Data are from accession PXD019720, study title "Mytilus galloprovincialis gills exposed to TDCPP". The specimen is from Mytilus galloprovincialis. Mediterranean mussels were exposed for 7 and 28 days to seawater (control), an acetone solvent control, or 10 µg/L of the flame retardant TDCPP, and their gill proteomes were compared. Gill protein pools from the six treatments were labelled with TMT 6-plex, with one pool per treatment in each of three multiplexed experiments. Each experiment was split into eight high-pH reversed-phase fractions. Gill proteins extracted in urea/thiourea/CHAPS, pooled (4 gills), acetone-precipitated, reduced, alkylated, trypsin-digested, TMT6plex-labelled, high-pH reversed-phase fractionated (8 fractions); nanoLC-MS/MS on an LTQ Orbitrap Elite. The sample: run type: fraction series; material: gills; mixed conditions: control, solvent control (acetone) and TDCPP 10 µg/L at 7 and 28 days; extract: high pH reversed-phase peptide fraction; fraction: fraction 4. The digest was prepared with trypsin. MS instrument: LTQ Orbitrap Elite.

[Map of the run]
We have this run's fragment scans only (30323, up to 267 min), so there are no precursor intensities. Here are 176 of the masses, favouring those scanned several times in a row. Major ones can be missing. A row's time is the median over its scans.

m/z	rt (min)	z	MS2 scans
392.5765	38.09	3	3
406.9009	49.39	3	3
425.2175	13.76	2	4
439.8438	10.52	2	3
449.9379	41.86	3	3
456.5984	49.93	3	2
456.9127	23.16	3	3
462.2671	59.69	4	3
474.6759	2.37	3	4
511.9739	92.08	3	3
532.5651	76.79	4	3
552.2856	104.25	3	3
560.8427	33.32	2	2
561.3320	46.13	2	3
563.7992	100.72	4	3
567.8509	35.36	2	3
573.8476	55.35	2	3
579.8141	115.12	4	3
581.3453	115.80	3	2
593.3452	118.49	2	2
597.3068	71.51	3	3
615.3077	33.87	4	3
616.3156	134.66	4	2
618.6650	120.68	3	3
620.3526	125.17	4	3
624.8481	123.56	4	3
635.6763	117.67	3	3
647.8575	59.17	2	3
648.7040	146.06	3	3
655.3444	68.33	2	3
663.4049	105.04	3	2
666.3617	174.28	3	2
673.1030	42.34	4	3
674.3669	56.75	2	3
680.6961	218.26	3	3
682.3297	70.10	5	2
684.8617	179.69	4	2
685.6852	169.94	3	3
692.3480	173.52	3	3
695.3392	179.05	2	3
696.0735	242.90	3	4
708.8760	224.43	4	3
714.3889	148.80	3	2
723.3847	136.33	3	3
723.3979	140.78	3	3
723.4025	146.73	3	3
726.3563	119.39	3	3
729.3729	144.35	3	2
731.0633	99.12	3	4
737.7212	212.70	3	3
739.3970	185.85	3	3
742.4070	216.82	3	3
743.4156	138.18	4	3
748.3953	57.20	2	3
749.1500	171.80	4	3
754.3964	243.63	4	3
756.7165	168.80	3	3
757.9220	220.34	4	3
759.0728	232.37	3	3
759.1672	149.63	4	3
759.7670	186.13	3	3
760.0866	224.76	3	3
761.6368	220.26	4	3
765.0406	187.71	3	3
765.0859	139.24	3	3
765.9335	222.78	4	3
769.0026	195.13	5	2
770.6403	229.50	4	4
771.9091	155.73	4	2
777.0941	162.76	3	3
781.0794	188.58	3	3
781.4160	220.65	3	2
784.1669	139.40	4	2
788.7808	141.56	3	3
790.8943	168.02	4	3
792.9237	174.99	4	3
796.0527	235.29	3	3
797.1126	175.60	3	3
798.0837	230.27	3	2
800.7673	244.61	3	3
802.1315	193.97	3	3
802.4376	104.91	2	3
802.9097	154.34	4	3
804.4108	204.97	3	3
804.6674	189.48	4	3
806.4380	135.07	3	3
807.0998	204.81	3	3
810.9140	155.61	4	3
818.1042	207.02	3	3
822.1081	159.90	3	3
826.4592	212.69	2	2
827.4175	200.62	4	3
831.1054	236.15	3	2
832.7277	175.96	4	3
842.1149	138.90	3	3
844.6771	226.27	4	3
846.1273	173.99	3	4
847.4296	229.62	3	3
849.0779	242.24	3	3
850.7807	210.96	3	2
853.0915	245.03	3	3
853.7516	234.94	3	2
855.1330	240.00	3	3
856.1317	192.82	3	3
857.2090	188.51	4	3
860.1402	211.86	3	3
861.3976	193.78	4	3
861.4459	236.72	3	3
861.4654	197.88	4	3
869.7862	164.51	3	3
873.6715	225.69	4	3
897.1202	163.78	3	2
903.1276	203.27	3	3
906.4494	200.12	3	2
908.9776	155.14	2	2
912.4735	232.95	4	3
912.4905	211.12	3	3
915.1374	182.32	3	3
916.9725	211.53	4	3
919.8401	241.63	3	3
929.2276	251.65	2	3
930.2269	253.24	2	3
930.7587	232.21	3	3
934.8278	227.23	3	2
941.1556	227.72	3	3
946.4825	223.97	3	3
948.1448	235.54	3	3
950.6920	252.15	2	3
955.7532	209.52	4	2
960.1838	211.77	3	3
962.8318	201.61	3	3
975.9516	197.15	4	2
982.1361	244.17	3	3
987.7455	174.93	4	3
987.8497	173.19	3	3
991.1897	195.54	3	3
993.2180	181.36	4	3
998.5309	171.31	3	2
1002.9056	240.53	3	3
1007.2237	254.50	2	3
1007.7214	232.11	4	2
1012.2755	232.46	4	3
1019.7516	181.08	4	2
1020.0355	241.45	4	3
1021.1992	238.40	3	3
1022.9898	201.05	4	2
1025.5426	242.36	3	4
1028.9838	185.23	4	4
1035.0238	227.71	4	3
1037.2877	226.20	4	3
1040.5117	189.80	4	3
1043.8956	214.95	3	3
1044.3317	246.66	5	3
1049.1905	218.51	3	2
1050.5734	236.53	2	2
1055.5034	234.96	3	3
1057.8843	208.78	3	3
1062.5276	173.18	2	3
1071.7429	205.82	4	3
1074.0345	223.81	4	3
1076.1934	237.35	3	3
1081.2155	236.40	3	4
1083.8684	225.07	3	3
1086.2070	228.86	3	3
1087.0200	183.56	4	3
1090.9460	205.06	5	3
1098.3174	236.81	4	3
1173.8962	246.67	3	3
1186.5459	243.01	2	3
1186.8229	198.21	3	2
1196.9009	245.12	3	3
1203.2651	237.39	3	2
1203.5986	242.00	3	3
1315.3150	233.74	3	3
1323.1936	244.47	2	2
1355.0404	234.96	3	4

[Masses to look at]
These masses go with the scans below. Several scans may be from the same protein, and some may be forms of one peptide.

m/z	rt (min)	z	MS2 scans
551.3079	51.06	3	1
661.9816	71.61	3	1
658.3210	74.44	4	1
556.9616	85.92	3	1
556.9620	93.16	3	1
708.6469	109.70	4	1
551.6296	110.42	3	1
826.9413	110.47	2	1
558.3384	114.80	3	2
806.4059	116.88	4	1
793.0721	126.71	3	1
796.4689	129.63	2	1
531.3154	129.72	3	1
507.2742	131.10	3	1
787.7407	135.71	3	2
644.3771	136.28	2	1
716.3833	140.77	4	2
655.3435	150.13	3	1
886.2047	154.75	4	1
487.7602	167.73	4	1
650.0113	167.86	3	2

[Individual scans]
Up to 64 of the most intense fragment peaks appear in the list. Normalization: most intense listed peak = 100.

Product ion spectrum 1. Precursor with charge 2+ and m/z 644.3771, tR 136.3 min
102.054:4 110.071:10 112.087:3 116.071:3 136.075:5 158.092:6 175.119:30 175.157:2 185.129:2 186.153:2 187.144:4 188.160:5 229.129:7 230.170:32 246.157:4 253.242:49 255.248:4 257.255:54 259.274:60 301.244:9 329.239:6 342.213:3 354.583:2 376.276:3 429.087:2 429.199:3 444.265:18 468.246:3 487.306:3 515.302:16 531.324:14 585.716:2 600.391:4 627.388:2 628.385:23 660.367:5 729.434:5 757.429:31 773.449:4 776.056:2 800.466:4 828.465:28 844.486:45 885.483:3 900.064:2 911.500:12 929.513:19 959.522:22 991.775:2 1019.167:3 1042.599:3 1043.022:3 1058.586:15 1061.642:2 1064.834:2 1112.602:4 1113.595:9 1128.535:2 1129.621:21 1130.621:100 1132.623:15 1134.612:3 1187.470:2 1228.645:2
Peaks accounted for: {"y1 +R": 175.119, "y2 +A": 246.157, "y5 +ATL": 531.324, "y6 +E": 660.367, "y7 +L": 773.449, "y8 +A": 844.486, "y9 +N(deam)": 959.522, "b1 +(tmt)-V": 329.239, "b2 +N(deam)": 444.265, "b3 +A": 515.302, "b4 +L": 628.385, "b5 +E": 757.429, "b6 +A": 828.465, "b7 +T": 929.513, "b8 +L": 1042.599, "y1-NH3": 158.092, "y2-NH3": 229.129, "y3-NH3": 342.213, "b7-H2O": 911.500, "a1": 301.244, "a3": 487.306, "a4": 600.391, "a5": 729.434, "a6": 800.466, "internal N(deam)ALE": 429.199, "imm E": 102.054, "imm R-NH3": 112.087, "intact tag": 230.170}
Possible peptides:
* (tmt)-VN(deam)ALEATLAR (0.99)

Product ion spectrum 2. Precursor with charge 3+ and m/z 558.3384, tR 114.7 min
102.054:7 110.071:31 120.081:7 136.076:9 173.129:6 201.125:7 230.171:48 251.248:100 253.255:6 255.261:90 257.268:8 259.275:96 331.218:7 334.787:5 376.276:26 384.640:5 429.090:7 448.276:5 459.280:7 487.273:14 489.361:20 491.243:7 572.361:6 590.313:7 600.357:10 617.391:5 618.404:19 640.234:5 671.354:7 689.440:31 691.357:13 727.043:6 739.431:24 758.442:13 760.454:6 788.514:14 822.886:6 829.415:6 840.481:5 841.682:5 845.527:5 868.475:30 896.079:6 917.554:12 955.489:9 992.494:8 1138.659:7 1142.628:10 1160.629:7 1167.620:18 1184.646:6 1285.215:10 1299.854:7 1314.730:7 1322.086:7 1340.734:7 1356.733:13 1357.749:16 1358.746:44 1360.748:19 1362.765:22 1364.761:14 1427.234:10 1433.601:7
Peaks accounted for: {"y1 +K(tmt)": 376.276, "y2 +L": 489.361, "y3 +E": 618.404, "y4 +A": 689.440, "y5 +V": 788.514, "y6 +E": 917.554, "y6++": 459.280, "b3 +(tmt)-EGA": 487.273, "b4 +L": 600.357, "b9": 1184.646, "b5-NH3": 739.431, "b6-NH3": 868.475, "b9-NH3": 1167.620, "a1": 331.218, "a4": 572.361, "imm E": 102.054, "intact tag": 230.171}
Possible peptides:
* (tmt)-EGALREVAELK(tmt) (0.99)

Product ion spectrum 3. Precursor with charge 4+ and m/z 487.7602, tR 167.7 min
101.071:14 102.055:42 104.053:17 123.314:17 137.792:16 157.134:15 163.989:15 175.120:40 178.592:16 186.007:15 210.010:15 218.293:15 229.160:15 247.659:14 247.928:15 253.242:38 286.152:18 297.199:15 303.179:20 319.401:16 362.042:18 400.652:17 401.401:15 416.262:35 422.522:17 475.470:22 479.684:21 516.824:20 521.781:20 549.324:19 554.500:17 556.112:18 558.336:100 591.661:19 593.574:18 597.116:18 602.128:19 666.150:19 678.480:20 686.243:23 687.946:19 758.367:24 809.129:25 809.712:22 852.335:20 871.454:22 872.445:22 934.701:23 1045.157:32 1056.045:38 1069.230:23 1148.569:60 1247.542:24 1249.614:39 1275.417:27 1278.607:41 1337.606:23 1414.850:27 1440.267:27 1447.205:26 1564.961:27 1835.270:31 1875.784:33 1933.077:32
Peaks accounted for: {"y1 +R": 175.120, "y2 +Q": 303.179, "y3 +L": 416.262, "y5 +AA": 558.336, "b7": 1148.569, "y2-NH3": 286.152, "b4-NH3": 758.367, "b5-NH3": 871.454, "imm Q": 101.071, "imm E": 102.055, "imm M": 104.053}
Possible peptides:
* (tmt)-MREELMEELAALQR (0.90)

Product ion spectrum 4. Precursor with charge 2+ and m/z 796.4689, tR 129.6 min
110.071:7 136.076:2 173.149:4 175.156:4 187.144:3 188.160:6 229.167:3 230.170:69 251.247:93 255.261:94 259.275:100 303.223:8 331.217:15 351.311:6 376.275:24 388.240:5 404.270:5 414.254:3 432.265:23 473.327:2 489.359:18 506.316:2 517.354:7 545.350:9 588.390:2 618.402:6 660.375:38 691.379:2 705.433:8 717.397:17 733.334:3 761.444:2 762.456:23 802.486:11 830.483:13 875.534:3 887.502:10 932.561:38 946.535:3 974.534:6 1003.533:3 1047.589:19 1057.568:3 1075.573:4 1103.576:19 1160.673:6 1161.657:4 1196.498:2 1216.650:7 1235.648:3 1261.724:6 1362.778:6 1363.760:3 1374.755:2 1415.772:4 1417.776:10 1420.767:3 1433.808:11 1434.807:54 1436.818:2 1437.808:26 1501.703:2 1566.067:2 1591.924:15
Peaks accounted for: {"y1 +K(tmt)": 376.275, "y2 +L": 489.359, "y3 +E": 618.402, "y4 +S": 705.433, "y5 +G": 762.456, "y6 +L": 875.534, "y7 +G": 932.561, "y8 +N(deam)": 1047.589, "y9 +I": 1160.673, "y10 +T": 1261.724, "b1 +(tmt)-T": 331.217, "b2 +T": 432.265, "b3 +I": 545.350, "b4 +N(deam)": 660.375, "b5 +G": 717.397, "b6 +L": 830.483, "b7 +G": 887.502, "b8 +S": 974.534, "b9 +E": 1103.576, "b10 +L": 1216.650, "b2-H2O": 414.254, "a1": 303.223, "a2": 404.270, "a3": 517.354, "a6": 802.486, "a8": 946.535, "p": 1591.924, "intact tag": 230.170}
Possible peptides:
* (tmt)-TTIN(deam)GLGSELK(tmt) (0.99)

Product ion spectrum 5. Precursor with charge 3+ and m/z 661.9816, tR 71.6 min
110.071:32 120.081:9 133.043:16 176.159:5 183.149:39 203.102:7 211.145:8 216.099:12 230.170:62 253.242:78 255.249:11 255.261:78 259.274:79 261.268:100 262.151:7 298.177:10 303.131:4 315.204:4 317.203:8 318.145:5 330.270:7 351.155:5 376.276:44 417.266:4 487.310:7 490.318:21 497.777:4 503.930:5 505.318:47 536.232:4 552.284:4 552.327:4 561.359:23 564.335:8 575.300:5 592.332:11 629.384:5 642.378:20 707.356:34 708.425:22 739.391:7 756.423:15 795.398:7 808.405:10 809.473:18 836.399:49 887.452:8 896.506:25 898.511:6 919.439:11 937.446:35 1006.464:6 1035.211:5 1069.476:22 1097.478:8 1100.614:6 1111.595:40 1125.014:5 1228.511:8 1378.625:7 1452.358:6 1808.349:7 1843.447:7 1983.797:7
Peaks accounted for: {"y1 +K(tmt)": 376.276, "y2 +E": 505.318, "y3 +H": 642.378, "y4 +N": 756.423, "b1 +(tmt)-S": 317.203, "b3 +QF": 592.332, "b4 +D": 707.356, "b5 +E": 836.399, "b6 +T": 937.446, "b7 +C(cam)": 1097.478, "b8 +M": 1228.511, "y2-H2O": 487.310, "y4-NH3": 739.391, "b3-NH3": 575.300, "b6-H2O": 919.439, "a2": 417.266, "a3": 564.335, "a5": 808.405, "a7": 1069.476, "imm H": 110.071, "imm F": 120.081, "imm C(cam)": 133.043, "intact tag": 230.170}
Possible peptides:
* (tmt)-SQFDETC(cam)MNHEK(tmt) (0.99)

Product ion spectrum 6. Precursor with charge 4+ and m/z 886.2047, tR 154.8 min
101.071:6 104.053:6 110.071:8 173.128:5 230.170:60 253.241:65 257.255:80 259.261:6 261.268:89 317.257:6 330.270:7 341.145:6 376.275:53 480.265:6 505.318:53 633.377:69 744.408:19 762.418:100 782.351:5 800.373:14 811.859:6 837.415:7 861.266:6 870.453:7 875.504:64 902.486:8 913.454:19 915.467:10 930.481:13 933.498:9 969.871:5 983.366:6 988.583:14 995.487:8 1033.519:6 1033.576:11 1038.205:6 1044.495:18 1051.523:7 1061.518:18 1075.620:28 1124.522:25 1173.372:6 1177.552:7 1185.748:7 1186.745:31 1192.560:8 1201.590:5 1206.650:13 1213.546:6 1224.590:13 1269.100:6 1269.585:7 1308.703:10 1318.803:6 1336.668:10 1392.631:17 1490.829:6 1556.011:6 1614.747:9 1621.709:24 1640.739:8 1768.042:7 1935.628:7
Peaks accounted for: {"y1 +K(tmt)": 376.275, "y2 +E": 505.318, "y3 +Q": 633.377, "y4 +E": 762.418, "y5 +L": 875.504, "y6 +L": 988.583, "y7 +S": 1075.620, "y8 +M": 1206.650, "b6": 930.481, "b7 +M": 1061.518, "b8 +M": 1192.560, "b10 +AE": 1392.631, "b12 +ND": 1621.709, "y4-H2O": 744.408, "b5-NH3": 800.373, "b6-NH3": 913.454, "b7-NH3": 1044.495, "b18-NH3++": 1269.100, "a6": 902.486, "a7": 1033.519, "imm Q": 101.071, "imm M": 104.053, "intact tag": 230.170}
Possible peptides:
* (tmt)-DRDNSLMMAENDK(tmt)QQTMSLLEQEK(tmt) (0.99)

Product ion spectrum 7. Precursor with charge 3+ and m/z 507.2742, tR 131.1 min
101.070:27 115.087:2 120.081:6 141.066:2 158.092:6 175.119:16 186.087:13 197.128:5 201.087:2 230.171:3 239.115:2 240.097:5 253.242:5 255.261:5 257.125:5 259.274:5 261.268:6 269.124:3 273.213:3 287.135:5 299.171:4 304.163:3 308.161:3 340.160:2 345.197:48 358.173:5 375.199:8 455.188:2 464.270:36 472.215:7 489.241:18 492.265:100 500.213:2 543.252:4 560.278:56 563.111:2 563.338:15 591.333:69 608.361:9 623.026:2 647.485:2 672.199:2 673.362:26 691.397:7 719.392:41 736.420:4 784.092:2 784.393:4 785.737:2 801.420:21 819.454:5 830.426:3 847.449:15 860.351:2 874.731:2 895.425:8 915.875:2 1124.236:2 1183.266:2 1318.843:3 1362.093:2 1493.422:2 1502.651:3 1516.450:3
Peaks accounted for: {"y1 +R": 175.119, "y2 +E": 304.163, "y3 +A": 375.199, "y4 +N": 489.241, "y5 +A": 560.278, "y6 +L": 673.362, "y7 +Q": 801.420, "b1 +(tmt)-D": 345.197, "b2 +F": 492.265, "b3 +V": 591.333, "b4 +Q": 719.392, "b5 +Q": 847.449, "y1-NH3": 158.092, "y2-NH3": 287.135, "y3-NH3": 358.173, "y4-NH3": 472.215, "y5-NH3": 543.252, "y7-NH3": 784.393, "b5-NH3": 830.426, "a2": 464.270, "a3": 563.338, "a4": 691.397, "a5": 819.454, "internal AN": 186.087, "internal AE": 201.087, "internal QQ": 257.125, "internal LAN": 299.171, "imm Q": 101.070, "imm F": 120.081, "intact tag": 230.171}
Possible peptides:
* (tmt)-DFVQQLANAER (0.99)

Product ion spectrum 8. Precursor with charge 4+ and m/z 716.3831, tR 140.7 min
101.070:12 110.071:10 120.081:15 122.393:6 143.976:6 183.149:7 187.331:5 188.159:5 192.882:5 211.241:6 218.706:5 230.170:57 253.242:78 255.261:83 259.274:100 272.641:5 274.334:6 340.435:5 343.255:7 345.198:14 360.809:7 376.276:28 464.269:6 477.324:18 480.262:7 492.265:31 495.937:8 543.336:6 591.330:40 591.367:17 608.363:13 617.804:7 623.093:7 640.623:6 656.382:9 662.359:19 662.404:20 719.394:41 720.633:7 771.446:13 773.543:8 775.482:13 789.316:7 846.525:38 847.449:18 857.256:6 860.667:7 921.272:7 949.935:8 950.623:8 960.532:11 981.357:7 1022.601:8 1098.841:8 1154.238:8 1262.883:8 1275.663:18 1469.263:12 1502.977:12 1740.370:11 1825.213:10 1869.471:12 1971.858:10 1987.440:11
Relative to scan 7, the neutral mass is about 1342.70 Da heavier. Recurring here: scan 7's b1, b2, b3, b4 and b5.
Peaks accounted for: {"y1 +K(tmt)": 376.276, "y2 +T": 477.324, "y3 +N": 591.367, "y4 +A": 662.404, "y5 +L": 775.482, "y6 +A": 846.525, "b1 +(tmt)-D": 345.198, "b2 +F": 492.265, "b3 +V": 591.330, "b4 +Q": 719.394, "b5 +Q": 847.449, "b6 +L": 960.532, "a2": 464.269, "imm Q": 101.070, "imm F": 120.081, "intact tag": 230.170}
Possible peptides:
* (tmt)-DFVQQLANAERERDDALANTK(tmt) (0.99)

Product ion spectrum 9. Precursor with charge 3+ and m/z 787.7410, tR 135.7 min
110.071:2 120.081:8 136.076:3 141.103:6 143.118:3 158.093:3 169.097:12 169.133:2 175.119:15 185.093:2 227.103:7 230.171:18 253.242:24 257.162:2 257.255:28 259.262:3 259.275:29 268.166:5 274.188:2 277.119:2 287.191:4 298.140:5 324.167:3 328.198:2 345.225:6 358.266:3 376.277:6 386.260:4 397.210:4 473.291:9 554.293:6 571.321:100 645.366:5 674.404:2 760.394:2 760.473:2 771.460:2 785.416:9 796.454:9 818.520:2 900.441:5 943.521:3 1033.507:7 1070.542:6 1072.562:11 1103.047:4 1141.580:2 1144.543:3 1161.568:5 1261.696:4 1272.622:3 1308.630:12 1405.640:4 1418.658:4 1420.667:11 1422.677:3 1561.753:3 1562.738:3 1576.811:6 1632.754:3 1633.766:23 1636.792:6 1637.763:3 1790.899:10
Peaks accounted for: {"y1 +R": 175.119, "y2 +V": 274.188, "y3 +A": 345.225, "y5 +PE": 571.321, "y7 +VD": 785.416, "y8 +D": 900.441, "y10 +AV": 1070.542, "y11 +A": 1141.580, "y12 +M": 1272.622, "b1 +(tmt)-G": 287.191, "b2 +V": 386.260, "b3 +S": 473.291, "b13": 1576.811, "b15 +VD": 1790.899, "y1-NH3": 158.093, "y2-NH3": 257.162, "y3-NH3": 328.198, "y5-NH3": 554.293, "b6-NH3": 796.454, "b7-NH3": 943.521, "b8-NH3": 1072.562, "a2": 358.266, "internal SP": 185.093, "internal PE": 227.103, "internal FE": 277.119, "internal PEA": 298.140, "internal PEAV": 397.210, "imm F": 120.081, "intact tag": 230.171}
Possible peptides:
* (tmt)-GVSPSRFEMAAVDVDPEAVR (0.99)

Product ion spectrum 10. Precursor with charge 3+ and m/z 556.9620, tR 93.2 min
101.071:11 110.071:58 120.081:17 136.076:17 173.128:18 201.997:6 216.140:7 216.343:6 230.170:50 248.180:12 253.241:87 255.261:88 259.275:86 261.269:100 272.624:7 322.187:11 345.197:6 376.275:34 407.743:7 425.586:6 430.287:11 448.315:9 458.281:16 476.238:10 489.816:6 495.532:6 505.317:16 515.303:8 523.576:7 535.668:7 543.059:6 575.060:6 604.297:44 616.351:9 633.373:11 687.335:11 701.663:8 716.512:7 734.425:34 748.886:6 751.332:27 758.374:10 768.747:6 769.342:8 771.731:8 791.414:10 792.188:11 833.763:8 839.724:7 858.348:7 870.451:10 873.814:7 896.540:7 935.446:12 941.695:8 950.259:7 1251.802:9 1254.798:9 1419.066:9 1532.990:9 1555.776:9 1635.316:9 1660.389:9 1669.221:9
Peaks accounted for: {"y1 +K(tmt)": 376.275, "y2 +E": 505.317, "y3 +Q": 633.373, "y4 +T": 734.425, "b1 +(tmt)-D": 345.197, "b2 +M": 476.238, "b3 +Q": 604.297, "b4 +M(ox)": 751.332, "b6 +AI": 935.446, "y3-NH3": 616.351, "b4-CH4SO": 687.335, "b5-CH4SO": 758.374, "imm Q": 101.071, "intact tag": 230.170}
Possible peptides:
* (tmt)-DMQM(ox)AITQEK(tmt) (0.99)

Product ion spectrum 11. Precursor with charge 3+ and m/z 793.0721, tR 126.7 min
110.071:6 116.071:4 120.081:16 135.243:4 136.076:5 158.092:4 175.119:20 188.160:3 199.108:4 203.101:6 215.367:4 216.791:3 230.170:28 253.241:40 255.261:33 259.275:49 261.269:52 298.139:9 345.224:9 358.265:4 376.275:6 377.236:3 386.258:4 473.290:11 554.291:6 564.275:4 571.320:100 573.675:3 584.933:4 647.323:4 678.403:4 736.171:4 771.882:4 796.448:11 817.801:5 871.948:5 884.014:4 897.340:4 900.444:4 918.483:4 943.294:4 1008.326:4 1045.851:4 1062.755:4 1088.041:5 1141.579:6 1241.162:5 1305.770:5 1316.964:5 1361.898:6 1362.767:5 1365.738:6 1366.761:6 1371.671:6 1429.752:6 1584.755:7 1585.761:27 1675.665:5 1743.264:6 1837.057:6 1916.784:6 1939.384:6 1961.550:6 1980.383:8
Relative to scan 9, the neutral mass is about 15.99 Da heavier. The peaks in common include scan 9's b2, b3, y1, y3, y5, y8 and y11.
Peaks accounted for: {"y1 +R": 175.119, "y3 +AV": 345.224, "y5 +PE": 571.320, "y8 +DVD": 900.444, "y11 +AAV": 1141.579, "b2 +(tmt)-GV": 386.258, "b3 +S": 473.290, "y1-NH3": 158.092, "y5-NH3": 554.291, "b6-NH3": 796.448, "a2": 358.265, "internal PEA": 298.139, "imm F": 120.081, "intact tag": 230.170}
Possible peptides:
* (tmt)-GVSPSRFEM(ox)AAVDVDPEAVR (0.90)

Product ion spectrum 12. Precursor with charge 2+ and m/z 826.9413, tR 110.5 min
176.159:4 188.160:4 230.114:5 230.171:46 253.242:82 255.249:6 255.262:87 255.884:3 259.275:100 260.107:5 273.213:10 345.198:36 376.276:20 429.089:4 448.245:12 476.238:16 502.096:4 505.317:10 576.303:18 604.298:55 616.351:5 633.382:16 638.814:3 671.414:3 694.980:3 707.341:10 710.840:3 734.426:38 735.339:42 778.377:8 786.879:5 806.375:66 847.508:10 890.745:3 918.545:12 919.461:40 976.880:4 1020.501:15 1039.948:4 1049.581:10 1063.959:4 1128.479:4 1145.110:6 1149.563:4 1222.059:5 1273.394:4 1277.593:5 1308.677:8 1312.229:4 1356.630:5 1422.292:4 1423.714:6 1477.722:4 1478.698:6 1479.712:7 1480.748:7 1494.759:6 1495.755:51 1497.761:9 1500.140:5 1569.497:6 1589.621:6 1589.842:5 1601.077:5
Relative to scan 10, this peptide measures about 16.00 Da lighter. The peaks in common include scan 10's b1, b2, b3, y1, y2, y3 and y4. Shifted by that mass: that scan's b4 to 735.339, b6 to 919.461.
Peaks accounted for: {"y1 +K(tmt)": 376.276, "y2 +E": 505.317, "y3 +Q": 633.382, "y4 +T": 734.426, "y5 +I": 847.508, "y6 +A": 918.545, "y7 +M": 1049.581, "y9 +MQ": 1308.677, "b1 +(tmt)-D": 345.198, "b2 +M": 476.238, "b3 +Q": 604.298, "b4 +M": 735.339, "b5 +A": 806.375, "b6 +I": 919.461, "b7 +T": 1020.501, "b9 +QE": 1277.593, "y3-NH3": 616.351, "a2": 448.245, "a3": 576.303, "a4": 707.341, "a5": 778.377, "internal TQ": 230.114, "internal MQ": 260.107, "intact tag": 230.171}
Possible peptides:
* (tmt)-DMQMAITQEK(tmt) (0.99)

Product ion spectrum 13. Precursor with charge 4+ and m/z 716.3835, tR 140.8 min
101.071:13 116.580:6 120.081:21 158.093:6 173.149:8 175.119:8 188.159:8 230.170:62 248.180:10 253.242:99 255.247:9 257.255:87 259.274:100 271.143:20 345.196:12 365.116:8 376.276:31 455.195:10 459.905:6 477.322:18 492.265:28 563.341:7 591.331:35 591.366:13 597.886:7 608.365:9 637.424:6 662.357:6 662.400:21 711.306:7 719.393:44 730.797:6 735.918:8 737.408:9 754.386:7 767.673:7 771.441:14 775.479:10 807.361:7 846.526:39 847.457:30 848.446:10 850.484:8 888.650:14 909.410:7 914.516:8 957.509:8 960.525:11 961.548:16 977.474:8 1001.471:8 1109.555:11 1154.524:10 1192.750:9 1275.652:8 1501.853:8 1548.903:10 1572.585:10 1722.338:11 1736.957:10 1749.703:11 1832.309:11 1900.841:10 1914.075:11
The same precursor as scan 8 and at about the same time. The peaks in common include that scan's b5, b6, y1, y2, y3, y4, y5 and y6.
Peaks accounted for: {"y1 +K(tmt)": 376.276, "y2 +T": 477.322, "y3 +N": 591.366, "y4 +A": 662.400, "y5 +L": 775.479, "y6 +A": 846.526, "y7 +D": 961.548, "b1 +(tmt)-D": 345.196, "b2 +F": 492.265, "b3 +V": 591.331, "b4 +Q": 719.393, "b5 +Q": 847.457, "b6 +L": 960.525, "a3": 563.341, "imm Q": 101.071, "imm F": 120.081, "intact tag": 230.170}
Possible peptides:
* (tmt)-DFVQQLANAERERDDALANTK(tmt) (0.99)

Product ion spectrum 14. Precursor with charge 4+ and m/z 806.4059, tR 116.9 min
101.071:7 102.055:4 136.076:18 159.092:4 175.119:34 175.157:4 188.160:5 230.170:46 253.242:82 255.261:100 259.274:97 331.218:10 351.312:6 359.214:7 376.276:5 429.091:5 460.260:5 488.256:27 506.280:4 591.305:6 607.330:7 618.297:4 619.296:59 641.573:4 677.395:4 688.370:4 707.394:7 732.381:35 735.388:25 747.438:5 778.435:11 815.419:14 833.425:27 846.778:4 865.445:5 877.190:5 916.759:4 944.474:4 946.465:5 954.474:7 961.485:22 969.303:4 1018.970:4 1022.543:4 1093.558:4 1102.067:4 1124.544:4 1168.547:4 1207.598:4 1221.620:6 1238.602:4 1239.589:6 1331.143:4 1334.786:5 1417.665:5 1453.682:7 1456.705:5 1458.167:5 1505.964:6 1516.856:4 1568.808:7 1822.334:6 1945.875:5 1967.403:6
Peaks accounted for: {"y1 +R": 175.119, "b1 +(tmt)-E": 359.214, "b2 +E": 488.256, "b3 +M": 619.296, "b4 +I": 732.381, "b5 +T": 833.425, "b6 +Q": 961.485, "b7 +Y": 1124.544, "b8 +N": 1238.602, "y8-NH3": 1221.620, "b5-H2O": 815.419, "a1": 331.218, "a2": 460.260, "a3": 591.305, "imm Q": 101.071, "imm E": 102.055, "imm Y": 136.076, "intact tag": 230.170}
Possible peptides:
* (tmt)-EEMITQYNMEK(tmt)EESNNK(tmt)FDR (0.99)

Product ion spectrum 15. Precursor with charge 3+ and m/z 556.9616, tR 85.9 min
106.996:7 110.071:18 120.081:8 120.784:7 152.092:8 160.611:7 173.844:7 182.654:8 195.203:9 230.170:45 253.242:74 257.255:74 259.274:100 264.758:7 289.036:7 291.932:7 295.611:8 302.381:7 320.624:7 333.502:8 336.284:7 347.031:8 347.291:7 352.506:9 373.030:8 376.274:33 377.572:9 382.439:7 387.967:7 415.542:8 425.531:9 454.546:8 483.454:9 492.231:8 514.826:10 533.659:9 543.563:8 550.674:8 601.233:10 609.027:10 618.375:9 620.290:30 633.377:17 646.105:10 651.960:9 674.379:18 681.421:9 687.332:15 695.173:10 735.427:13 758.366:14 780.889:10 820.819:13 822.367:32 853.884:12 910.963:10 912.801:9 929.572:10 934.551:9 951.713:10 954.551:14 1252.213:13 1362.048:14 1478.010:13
Against scan 12, this peptide measures about 15.99 Da heavier. Recurring here: scan 12's y1 and y3. Shifted by that mass: scan 12's b2 to 492.231, b3 to 620.290, b5 to 822.367.
Peaks accounted for: {"y1 +K(tmt)": 376.274, "y3 +QE": 633.377, "b2 +(tmt)-DM(ox)": 492.231, "b3 +Q": 620.290, "b5 +MA": 822.367, "b4-CH4SO": 687.332, "b5-CH4SO": 758.366, "intact tag": 230.170}
Possible peptides:
* (tmt)-DM(ox)QMAITQEK(tmt) (0.90)

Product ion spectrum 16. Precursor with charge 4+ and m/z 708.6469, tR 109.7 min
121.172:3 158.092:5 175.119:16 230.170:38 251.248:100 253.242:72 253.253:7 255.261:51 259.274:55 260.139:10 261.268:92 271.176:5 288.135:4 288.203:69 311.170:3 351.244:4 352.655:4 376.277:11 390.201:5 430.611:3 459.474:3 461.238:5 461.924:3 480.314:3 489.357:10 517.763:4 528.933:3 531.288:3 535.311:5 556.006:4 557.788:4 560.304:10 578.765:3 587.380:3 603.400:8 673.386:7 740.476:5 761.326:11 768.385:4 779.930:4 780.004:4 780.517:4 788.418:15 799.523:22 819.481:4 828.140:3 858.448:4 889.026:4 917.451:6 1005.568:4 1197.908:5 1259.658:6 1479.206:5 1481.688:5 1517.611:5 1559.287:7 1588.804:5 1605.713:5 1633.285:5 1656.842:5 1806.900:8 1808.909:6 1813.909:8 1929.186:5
Peaks accounted for: {"y1 +R": 175.119, "y2 +L": 288.203, "y5 +AGD": 531.288, "b1 +(tmt)-C(cam)": 390.201, "b2 +A": 461.238, "b3 +V": 560.304, "b4 +L": 673.386, "b5 +D": 788.418, "b6 +E": 917.451, "y1-NH3": 158.092, "y2-NH3": 271.176, "intact tag": 230.170}
Possible peptides:
* (tmt)-C(cam)AVLDEQK(tmt)ANVQK(tmt)EAGDLR (0.99)

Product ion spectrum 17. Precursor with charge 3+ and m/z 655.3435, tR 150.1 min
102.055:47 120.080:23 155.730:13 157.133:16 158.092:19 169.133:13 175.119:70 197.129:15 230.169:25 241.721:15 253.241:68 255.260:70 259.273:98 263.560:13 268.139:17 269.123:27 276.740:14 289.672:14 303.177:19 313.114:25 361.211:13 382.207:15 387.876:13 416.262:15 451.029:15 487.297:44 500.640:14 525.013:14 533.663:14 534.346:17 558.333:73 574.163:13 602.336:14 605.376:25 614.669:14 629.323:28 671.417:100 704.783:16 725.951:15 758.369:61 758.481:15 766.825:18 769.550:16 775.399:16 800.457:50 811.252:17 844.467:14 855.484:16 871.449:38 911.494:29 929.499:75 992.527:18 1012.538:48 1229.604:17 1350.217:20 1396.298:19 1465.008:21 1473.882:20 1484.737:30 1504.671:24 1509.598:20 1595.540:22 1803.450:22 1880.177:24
Compared with scan 3, the neutral mass is about 16.00 Da heavier. Shared peaks include that scan's y1, y2, y3 and y5.
Peaks accounted for: {"y1 +R": 175.119, "y2 +Q": 303.177, "y3 +L": 416.262, "y4 +A": 487.297, "y5 +A": 558.333, "y6 +L": 671.417, "y7 +E": 800.457, "y8 +E": 929.499, "b1 +(tmt)-M": 361.211, "b4 +REE": 775.399, "y1-NH3": 158.092, "y8-H2O": 911.494, "y9-CH4SO": 1012.538, "b3-NH3": 629.323, "b4-NH3": 758.369, "b5-NH3": 871.449, "b8-CH4SO": 1229.604, "imm E": 102.055, "intact tag": 230.169}
Possible peptides:
* (tmt)-MREELM(ox)EELAALQR (0.99)

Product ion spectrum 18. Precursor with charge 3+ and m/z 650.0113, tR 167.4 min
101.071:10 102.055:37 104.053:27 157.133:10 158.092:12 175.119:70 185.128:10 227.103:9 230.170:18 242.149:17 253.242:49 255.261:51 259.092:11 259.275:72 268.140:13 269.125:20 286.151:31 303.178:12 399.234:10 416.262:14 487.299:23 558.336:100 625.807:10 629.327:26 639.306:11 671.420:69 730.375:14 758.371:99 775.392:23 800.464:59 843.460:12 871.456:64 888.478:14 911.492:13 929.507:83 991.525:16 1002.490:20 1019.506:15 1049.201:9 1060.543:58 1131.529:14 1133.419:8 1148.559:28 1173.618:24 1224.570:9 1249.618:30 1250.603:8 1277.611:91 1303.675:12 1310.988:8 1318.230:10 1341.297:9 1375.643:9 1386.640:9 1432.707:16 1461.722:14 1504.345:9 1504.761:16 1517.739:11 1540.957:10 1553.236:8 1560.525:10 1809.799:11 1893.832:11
Same neutral mass as scan 3, in a different charge state and at about the same time. Shared peaks include that scan's b7, y1, y2, y3 and y5.
Peaks accounted for: {"y1 +R": 175.119, "y2 +Q": 303.178, "y3 +L": 416.262, "y4 +A": 487.299, "y5 +A": 558.336, "y6 +L": 671.420, "y7 +E": 800.464, "y8 +E": 929.507, "y9 +M": 1060.543, "y10 +L": 1173.618, "b4": 775.392, "b5 +L": 888.478, "b7 +ME": 1148.559, "b8 +E": 1277.611, "b8++": 639.306, "b10 +LA": 1461.722, "y1-NH3": 158.092, "y2-NH3": 286.151, "y3-NH3": 399.234, "y8-H2O": 911.492, "b3-NH3": 629.327, "b4-NH3": 758.371, "b5-NH3": 871.456, "b6-NH3": 1002.490, "b7-NH3": 1131.529, "a8": 1249.618, "internal LA-CO": 157.133, "internal LA": 185.128, "internal LQ": 242.149, "internal EE": 259.092, "imm Q": 101.071, "imm E": 102.055, "imm M": 104.053, "intact tag": 230.170}
Possible peptides:
* (tmt)-MREELMEELAALQR (0.99)

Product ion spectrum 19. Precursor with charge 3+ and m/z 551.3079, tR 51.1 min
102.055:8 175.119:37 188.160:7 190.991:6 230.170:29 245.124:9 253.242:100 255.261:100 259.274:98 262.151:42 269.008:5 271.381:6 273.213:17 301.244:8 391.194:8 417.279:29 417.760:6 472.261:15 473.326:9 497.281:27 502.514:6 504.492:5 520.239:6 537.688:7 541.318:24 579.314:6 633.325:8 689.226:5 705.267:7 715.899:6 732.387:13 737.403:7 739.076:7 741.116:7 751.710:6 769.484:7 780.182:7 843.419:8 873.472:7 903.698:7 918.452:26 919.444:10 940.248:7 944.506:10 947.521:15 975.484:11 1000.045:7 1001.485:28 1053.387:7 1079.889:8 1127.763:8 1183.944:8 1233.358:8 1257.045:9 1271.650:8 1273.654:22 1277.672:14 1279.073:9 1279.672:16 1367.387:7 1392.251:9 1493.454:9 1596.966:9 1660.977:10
Peaks accounted for: {"y1 +R": 175.119, "y2 +S": 262.151, "y3 +E": 391.194, "y4 +E": 520.239, "y5 +I": 633.325, "y6 +V": 732.387, "y8 +GE": 918.452, "y2-NH3": 245.124, "y7-H2O": 843.419, "y9-CH4SO": 1001.485, "imm E": 102.055, "intact tag": 230.170}
Possible peptides:
* (tmt)-K(tmt)M(ox)GEVIEESR (0.99)

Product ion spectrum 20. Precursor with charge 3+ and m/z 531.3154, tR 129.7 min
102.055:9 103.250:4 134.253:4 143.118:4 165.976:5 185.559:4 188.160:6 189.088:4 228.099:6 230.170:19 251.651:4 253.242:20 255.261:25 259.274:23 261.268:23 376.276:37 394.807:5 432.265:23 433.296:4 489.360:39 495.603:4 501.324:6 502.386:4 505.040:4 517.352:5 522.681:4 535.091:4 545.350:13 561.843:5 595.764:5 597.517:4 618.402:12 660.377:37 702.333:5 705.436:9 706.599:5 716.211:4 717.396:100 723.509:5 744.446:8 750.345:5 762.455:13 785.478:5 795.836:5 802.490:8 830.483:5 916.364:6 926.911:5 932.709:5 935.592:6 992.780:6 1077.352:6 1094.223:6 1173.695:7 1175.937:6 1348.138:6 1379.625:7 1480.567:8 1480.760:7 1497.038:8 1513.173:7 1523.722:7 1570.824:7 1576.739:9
Same neutral mass as scan 4, at another charge and at about the same time. The peaks in common include that scan's b4, b5, b6, y1, y2, y3, y4 and y5.
Peaks accounted for: {"y1 +K(tmt)": 376.276, "y2 +L": 489.360, "y3 +E": 618.402, "y4 +S": 705.436, "y5 +G": 762.455, "b2 +(tmt)-TT": 432.265, "b3 +I": 545.350, "b4 +N(deam)": 660.377, "b5 +G": 717.396, "b6 +L": 830.483, "y5-H2O": 744.446, "a3": 517.352, "a6": 802.490, "imm E": 102.055, "intact tag": 230.170}
Possible peptides:
* (tmt)-TTIN(deam)GLGSELK(tmt) (0.99)

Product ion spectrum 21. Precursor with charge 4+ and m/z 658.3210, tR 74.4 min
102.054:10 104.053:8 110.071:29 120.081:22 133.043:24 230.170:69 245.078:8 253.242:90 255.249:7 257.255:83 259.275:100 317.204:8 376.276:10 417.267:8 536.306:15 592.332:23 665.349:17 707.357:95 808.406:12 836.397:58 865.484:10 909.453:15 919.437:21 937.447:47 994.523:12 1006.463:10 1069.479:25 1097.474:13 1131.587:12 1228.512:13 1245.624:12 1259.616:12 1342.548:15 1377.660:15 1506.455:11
Against scan 5, the neutral mass is about 646.33 Da heavier. Shared peaks include scan 5's b1, b3, b4, b5, b6, b7, b8 and y1.
Peaks accounted for: {"y1 +K(tmt)": 376.276, "y2 +C(cam)": 536.306, "y3 +E": 665.349, "b1 +(tmt)-S": 317.204, "b3 +QF": 592.332, "b4 +D": 707.357, "b5 +E": 836.397, "b6 +T": 937.447, "b7 +C(cam)": 1097.474, "b8 +M": 1228.512, "b9 +N": 1342.548, "b6-H2O": 919.437, "a2": 417.267, "a5": 808.406, "a6": 909.453, "a7": 1069.479, "internal DE": 245.078, "imm E": 102.054, "imm M": 104.053, "imm H": 110.071, "imm F": 120.081, "imm C(cam)": 133.043, "intact tag": 230.170}
Possible peptides:
* (tmt)-SQFDETC(cam)MNHEK(tmt)EC(cam)K(tmt) (0.99)

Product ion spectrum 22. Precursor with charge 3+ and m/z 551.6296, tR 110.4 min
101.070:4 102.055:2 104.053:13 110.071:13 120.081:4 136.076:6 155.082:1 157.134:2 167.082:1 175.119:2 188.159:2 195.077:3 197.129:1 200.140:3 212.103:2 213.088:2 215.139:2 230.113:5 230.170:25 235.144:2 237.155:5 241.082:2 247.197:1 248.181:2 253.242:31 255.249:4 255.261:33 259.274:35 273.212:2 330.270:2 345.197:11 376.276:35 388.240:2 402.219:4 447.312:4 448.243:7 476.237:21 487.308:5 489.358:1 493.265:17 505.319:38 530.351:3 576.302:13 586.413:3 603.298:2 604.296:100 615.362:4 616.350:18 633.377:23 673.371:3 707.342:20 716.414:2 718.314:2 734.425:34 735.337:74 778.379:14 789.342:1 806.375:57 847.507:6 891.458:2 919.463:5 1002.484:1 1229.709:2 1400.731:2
Same neutral mass as scan 12, in a different charge state and at about the same time. Recurring here: that scan's b4, b5, b6, y1, y2, y3, y4 and y5.
Peaks accounted for: {"y1 +K(tmt)": 376.276, "y2 +E": 505.319, "y3 +Q": 633.377, "y4 +T": 734.425, "y5 +I": 847.507, "b1 +(tmt)-D": 345.197, "b2 +M": 476.237, "b3 +Q": 604.296, "b4 +M": 735.337, "b5 +A": 806.375, "b6 +I": 919.463, "y2-H2O": 487.308, "y3-H2O": 615.362, "y3-NH3": 616.350, "y4-H2O": 716.414, "b4-NH3": 718.314, "b5-NH3": 789.342, "a2": 448.243, "a3": 576.302, "a4": 707.342, "a5": 778.379, "a6": 891.458, "internal IT-H2O": 197.129, "internal TQ-H2O": 212.103, "internal IT": 215.139, "internal TQ": 230.113, "imm Q": 101.070, "imm E": 102.055, "imm M": 104.053, "intact tag": 230.170}
Possible peptides:
* (tmt)-DMQMAITQEK(tmt) (0.99)

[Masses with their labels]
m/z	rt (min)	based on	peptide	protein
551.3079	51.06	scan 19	(tmt)-K(tmt)M(ox)GEVIEESR	Rootletin (A0A8B6DTX0)
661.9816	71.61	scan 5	(tmt)-SQFDETC(cam)MNHEK(tmt)	Rootletin (A0A8B6DTX0)
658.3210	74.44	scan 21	(tmt)-SQFDETC(cam)MNHEK(tmt)EC(cam)K(tmt)	Rootletin (A0A8B6DTX0)
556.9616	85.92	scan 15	(tmt)-DM(ox)QMAITQEK(tmt)	Rootletin (A0A8B6DTX0)
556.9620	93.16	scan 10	(tmt)-DMQM(ox)AITQEK(tmt)	Rootletin (A0A8B6DTX0)
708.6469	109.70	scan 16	(tmt)-C(cam)AVLDEQK(tmt)ANVQK(tmt)EAGDLR	Rootletin (A0A8B6DTX0)
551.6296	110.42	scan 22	(tmt)-DMQMAITQEK(tmt)	Rootletin (A0A8B6DTX0)
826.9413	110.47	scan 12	(tmt)-DMQMAITQEK(tmt)	Rootletin (A0A8B6DTX0)
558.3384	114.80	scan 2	(tmt)-EGALREVAELK(tmt)	Rootletin (A0A8B6DTX0)
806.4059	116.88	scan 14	(tmt)-EEMITQYNMEK(tmt)EESNNK(tmt)FDR	Rootletin (A0A8B6DTX0)
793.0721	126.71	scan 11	(tmt)-GVSPSRFEM(ox)AAVDVDPEAVR	Rootletin (A0A8B6DTX0)
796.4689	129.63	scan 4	(tmt)-TTIN(deam)GLGSELK(tmt)	Rootletin (A0A8B6DTX0)
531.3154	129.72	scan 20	(tmt)-TTIN(deam)GLGSELK(tmt)	Rootletin (A0A8B6DTX0)
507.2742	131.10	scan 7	(tmt)-DFVQQLANAER	Rootletin (A0A8B6DTX0)
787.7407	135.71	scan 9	(tmt)-GVSPSRFEMAAVDVDPEAVR	Rootletin (A0A8B6DTX0)
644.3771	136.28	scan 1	(tmt)-VN(deam)ALEATLAR	Rootletin (A0A8B6DTX0)
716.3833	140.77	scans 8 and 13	(tmt)-DFVQQLANAERERDDALANTK(tmt)	Rootletin (A0A8B6DTX0)
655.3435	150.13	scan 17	(tmt)-MREELM(ox)EELAALQR	Rootletin (A0A8B6DTX0)
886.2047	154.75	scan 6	(tmt)-DRDNSLMMAENDK(tmt)QQTMSLLEQEK(tmt)	Rootletin (A0A8B6DTX0)
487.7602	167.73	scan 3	(tmt)-MREELMEELAALQR	Rootletin (A0A8B6DTX0)
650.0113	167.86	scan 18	(tmt)-MREELMEELAALQR	Rootletin (A0A8B6DTX0)

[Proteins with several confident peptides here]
- Scans 1, 2, 3, 4, 5, 6, 7, 8, 9, 10, 11, 12, 13, 14, 15, 16, 17, 18, 19, 20, 21 and 22: 14 peptides of Rootletin (MGAL_10B030738, A0A8B6DTX0). These scans cover residues 1018-1027, 1053-1110, 1147-1157, 1161-1175, 1189-1199, 1286-1304, 1390-1399, 1451-1460, 1549-1568 and 1573-1593 of its 1630 residues.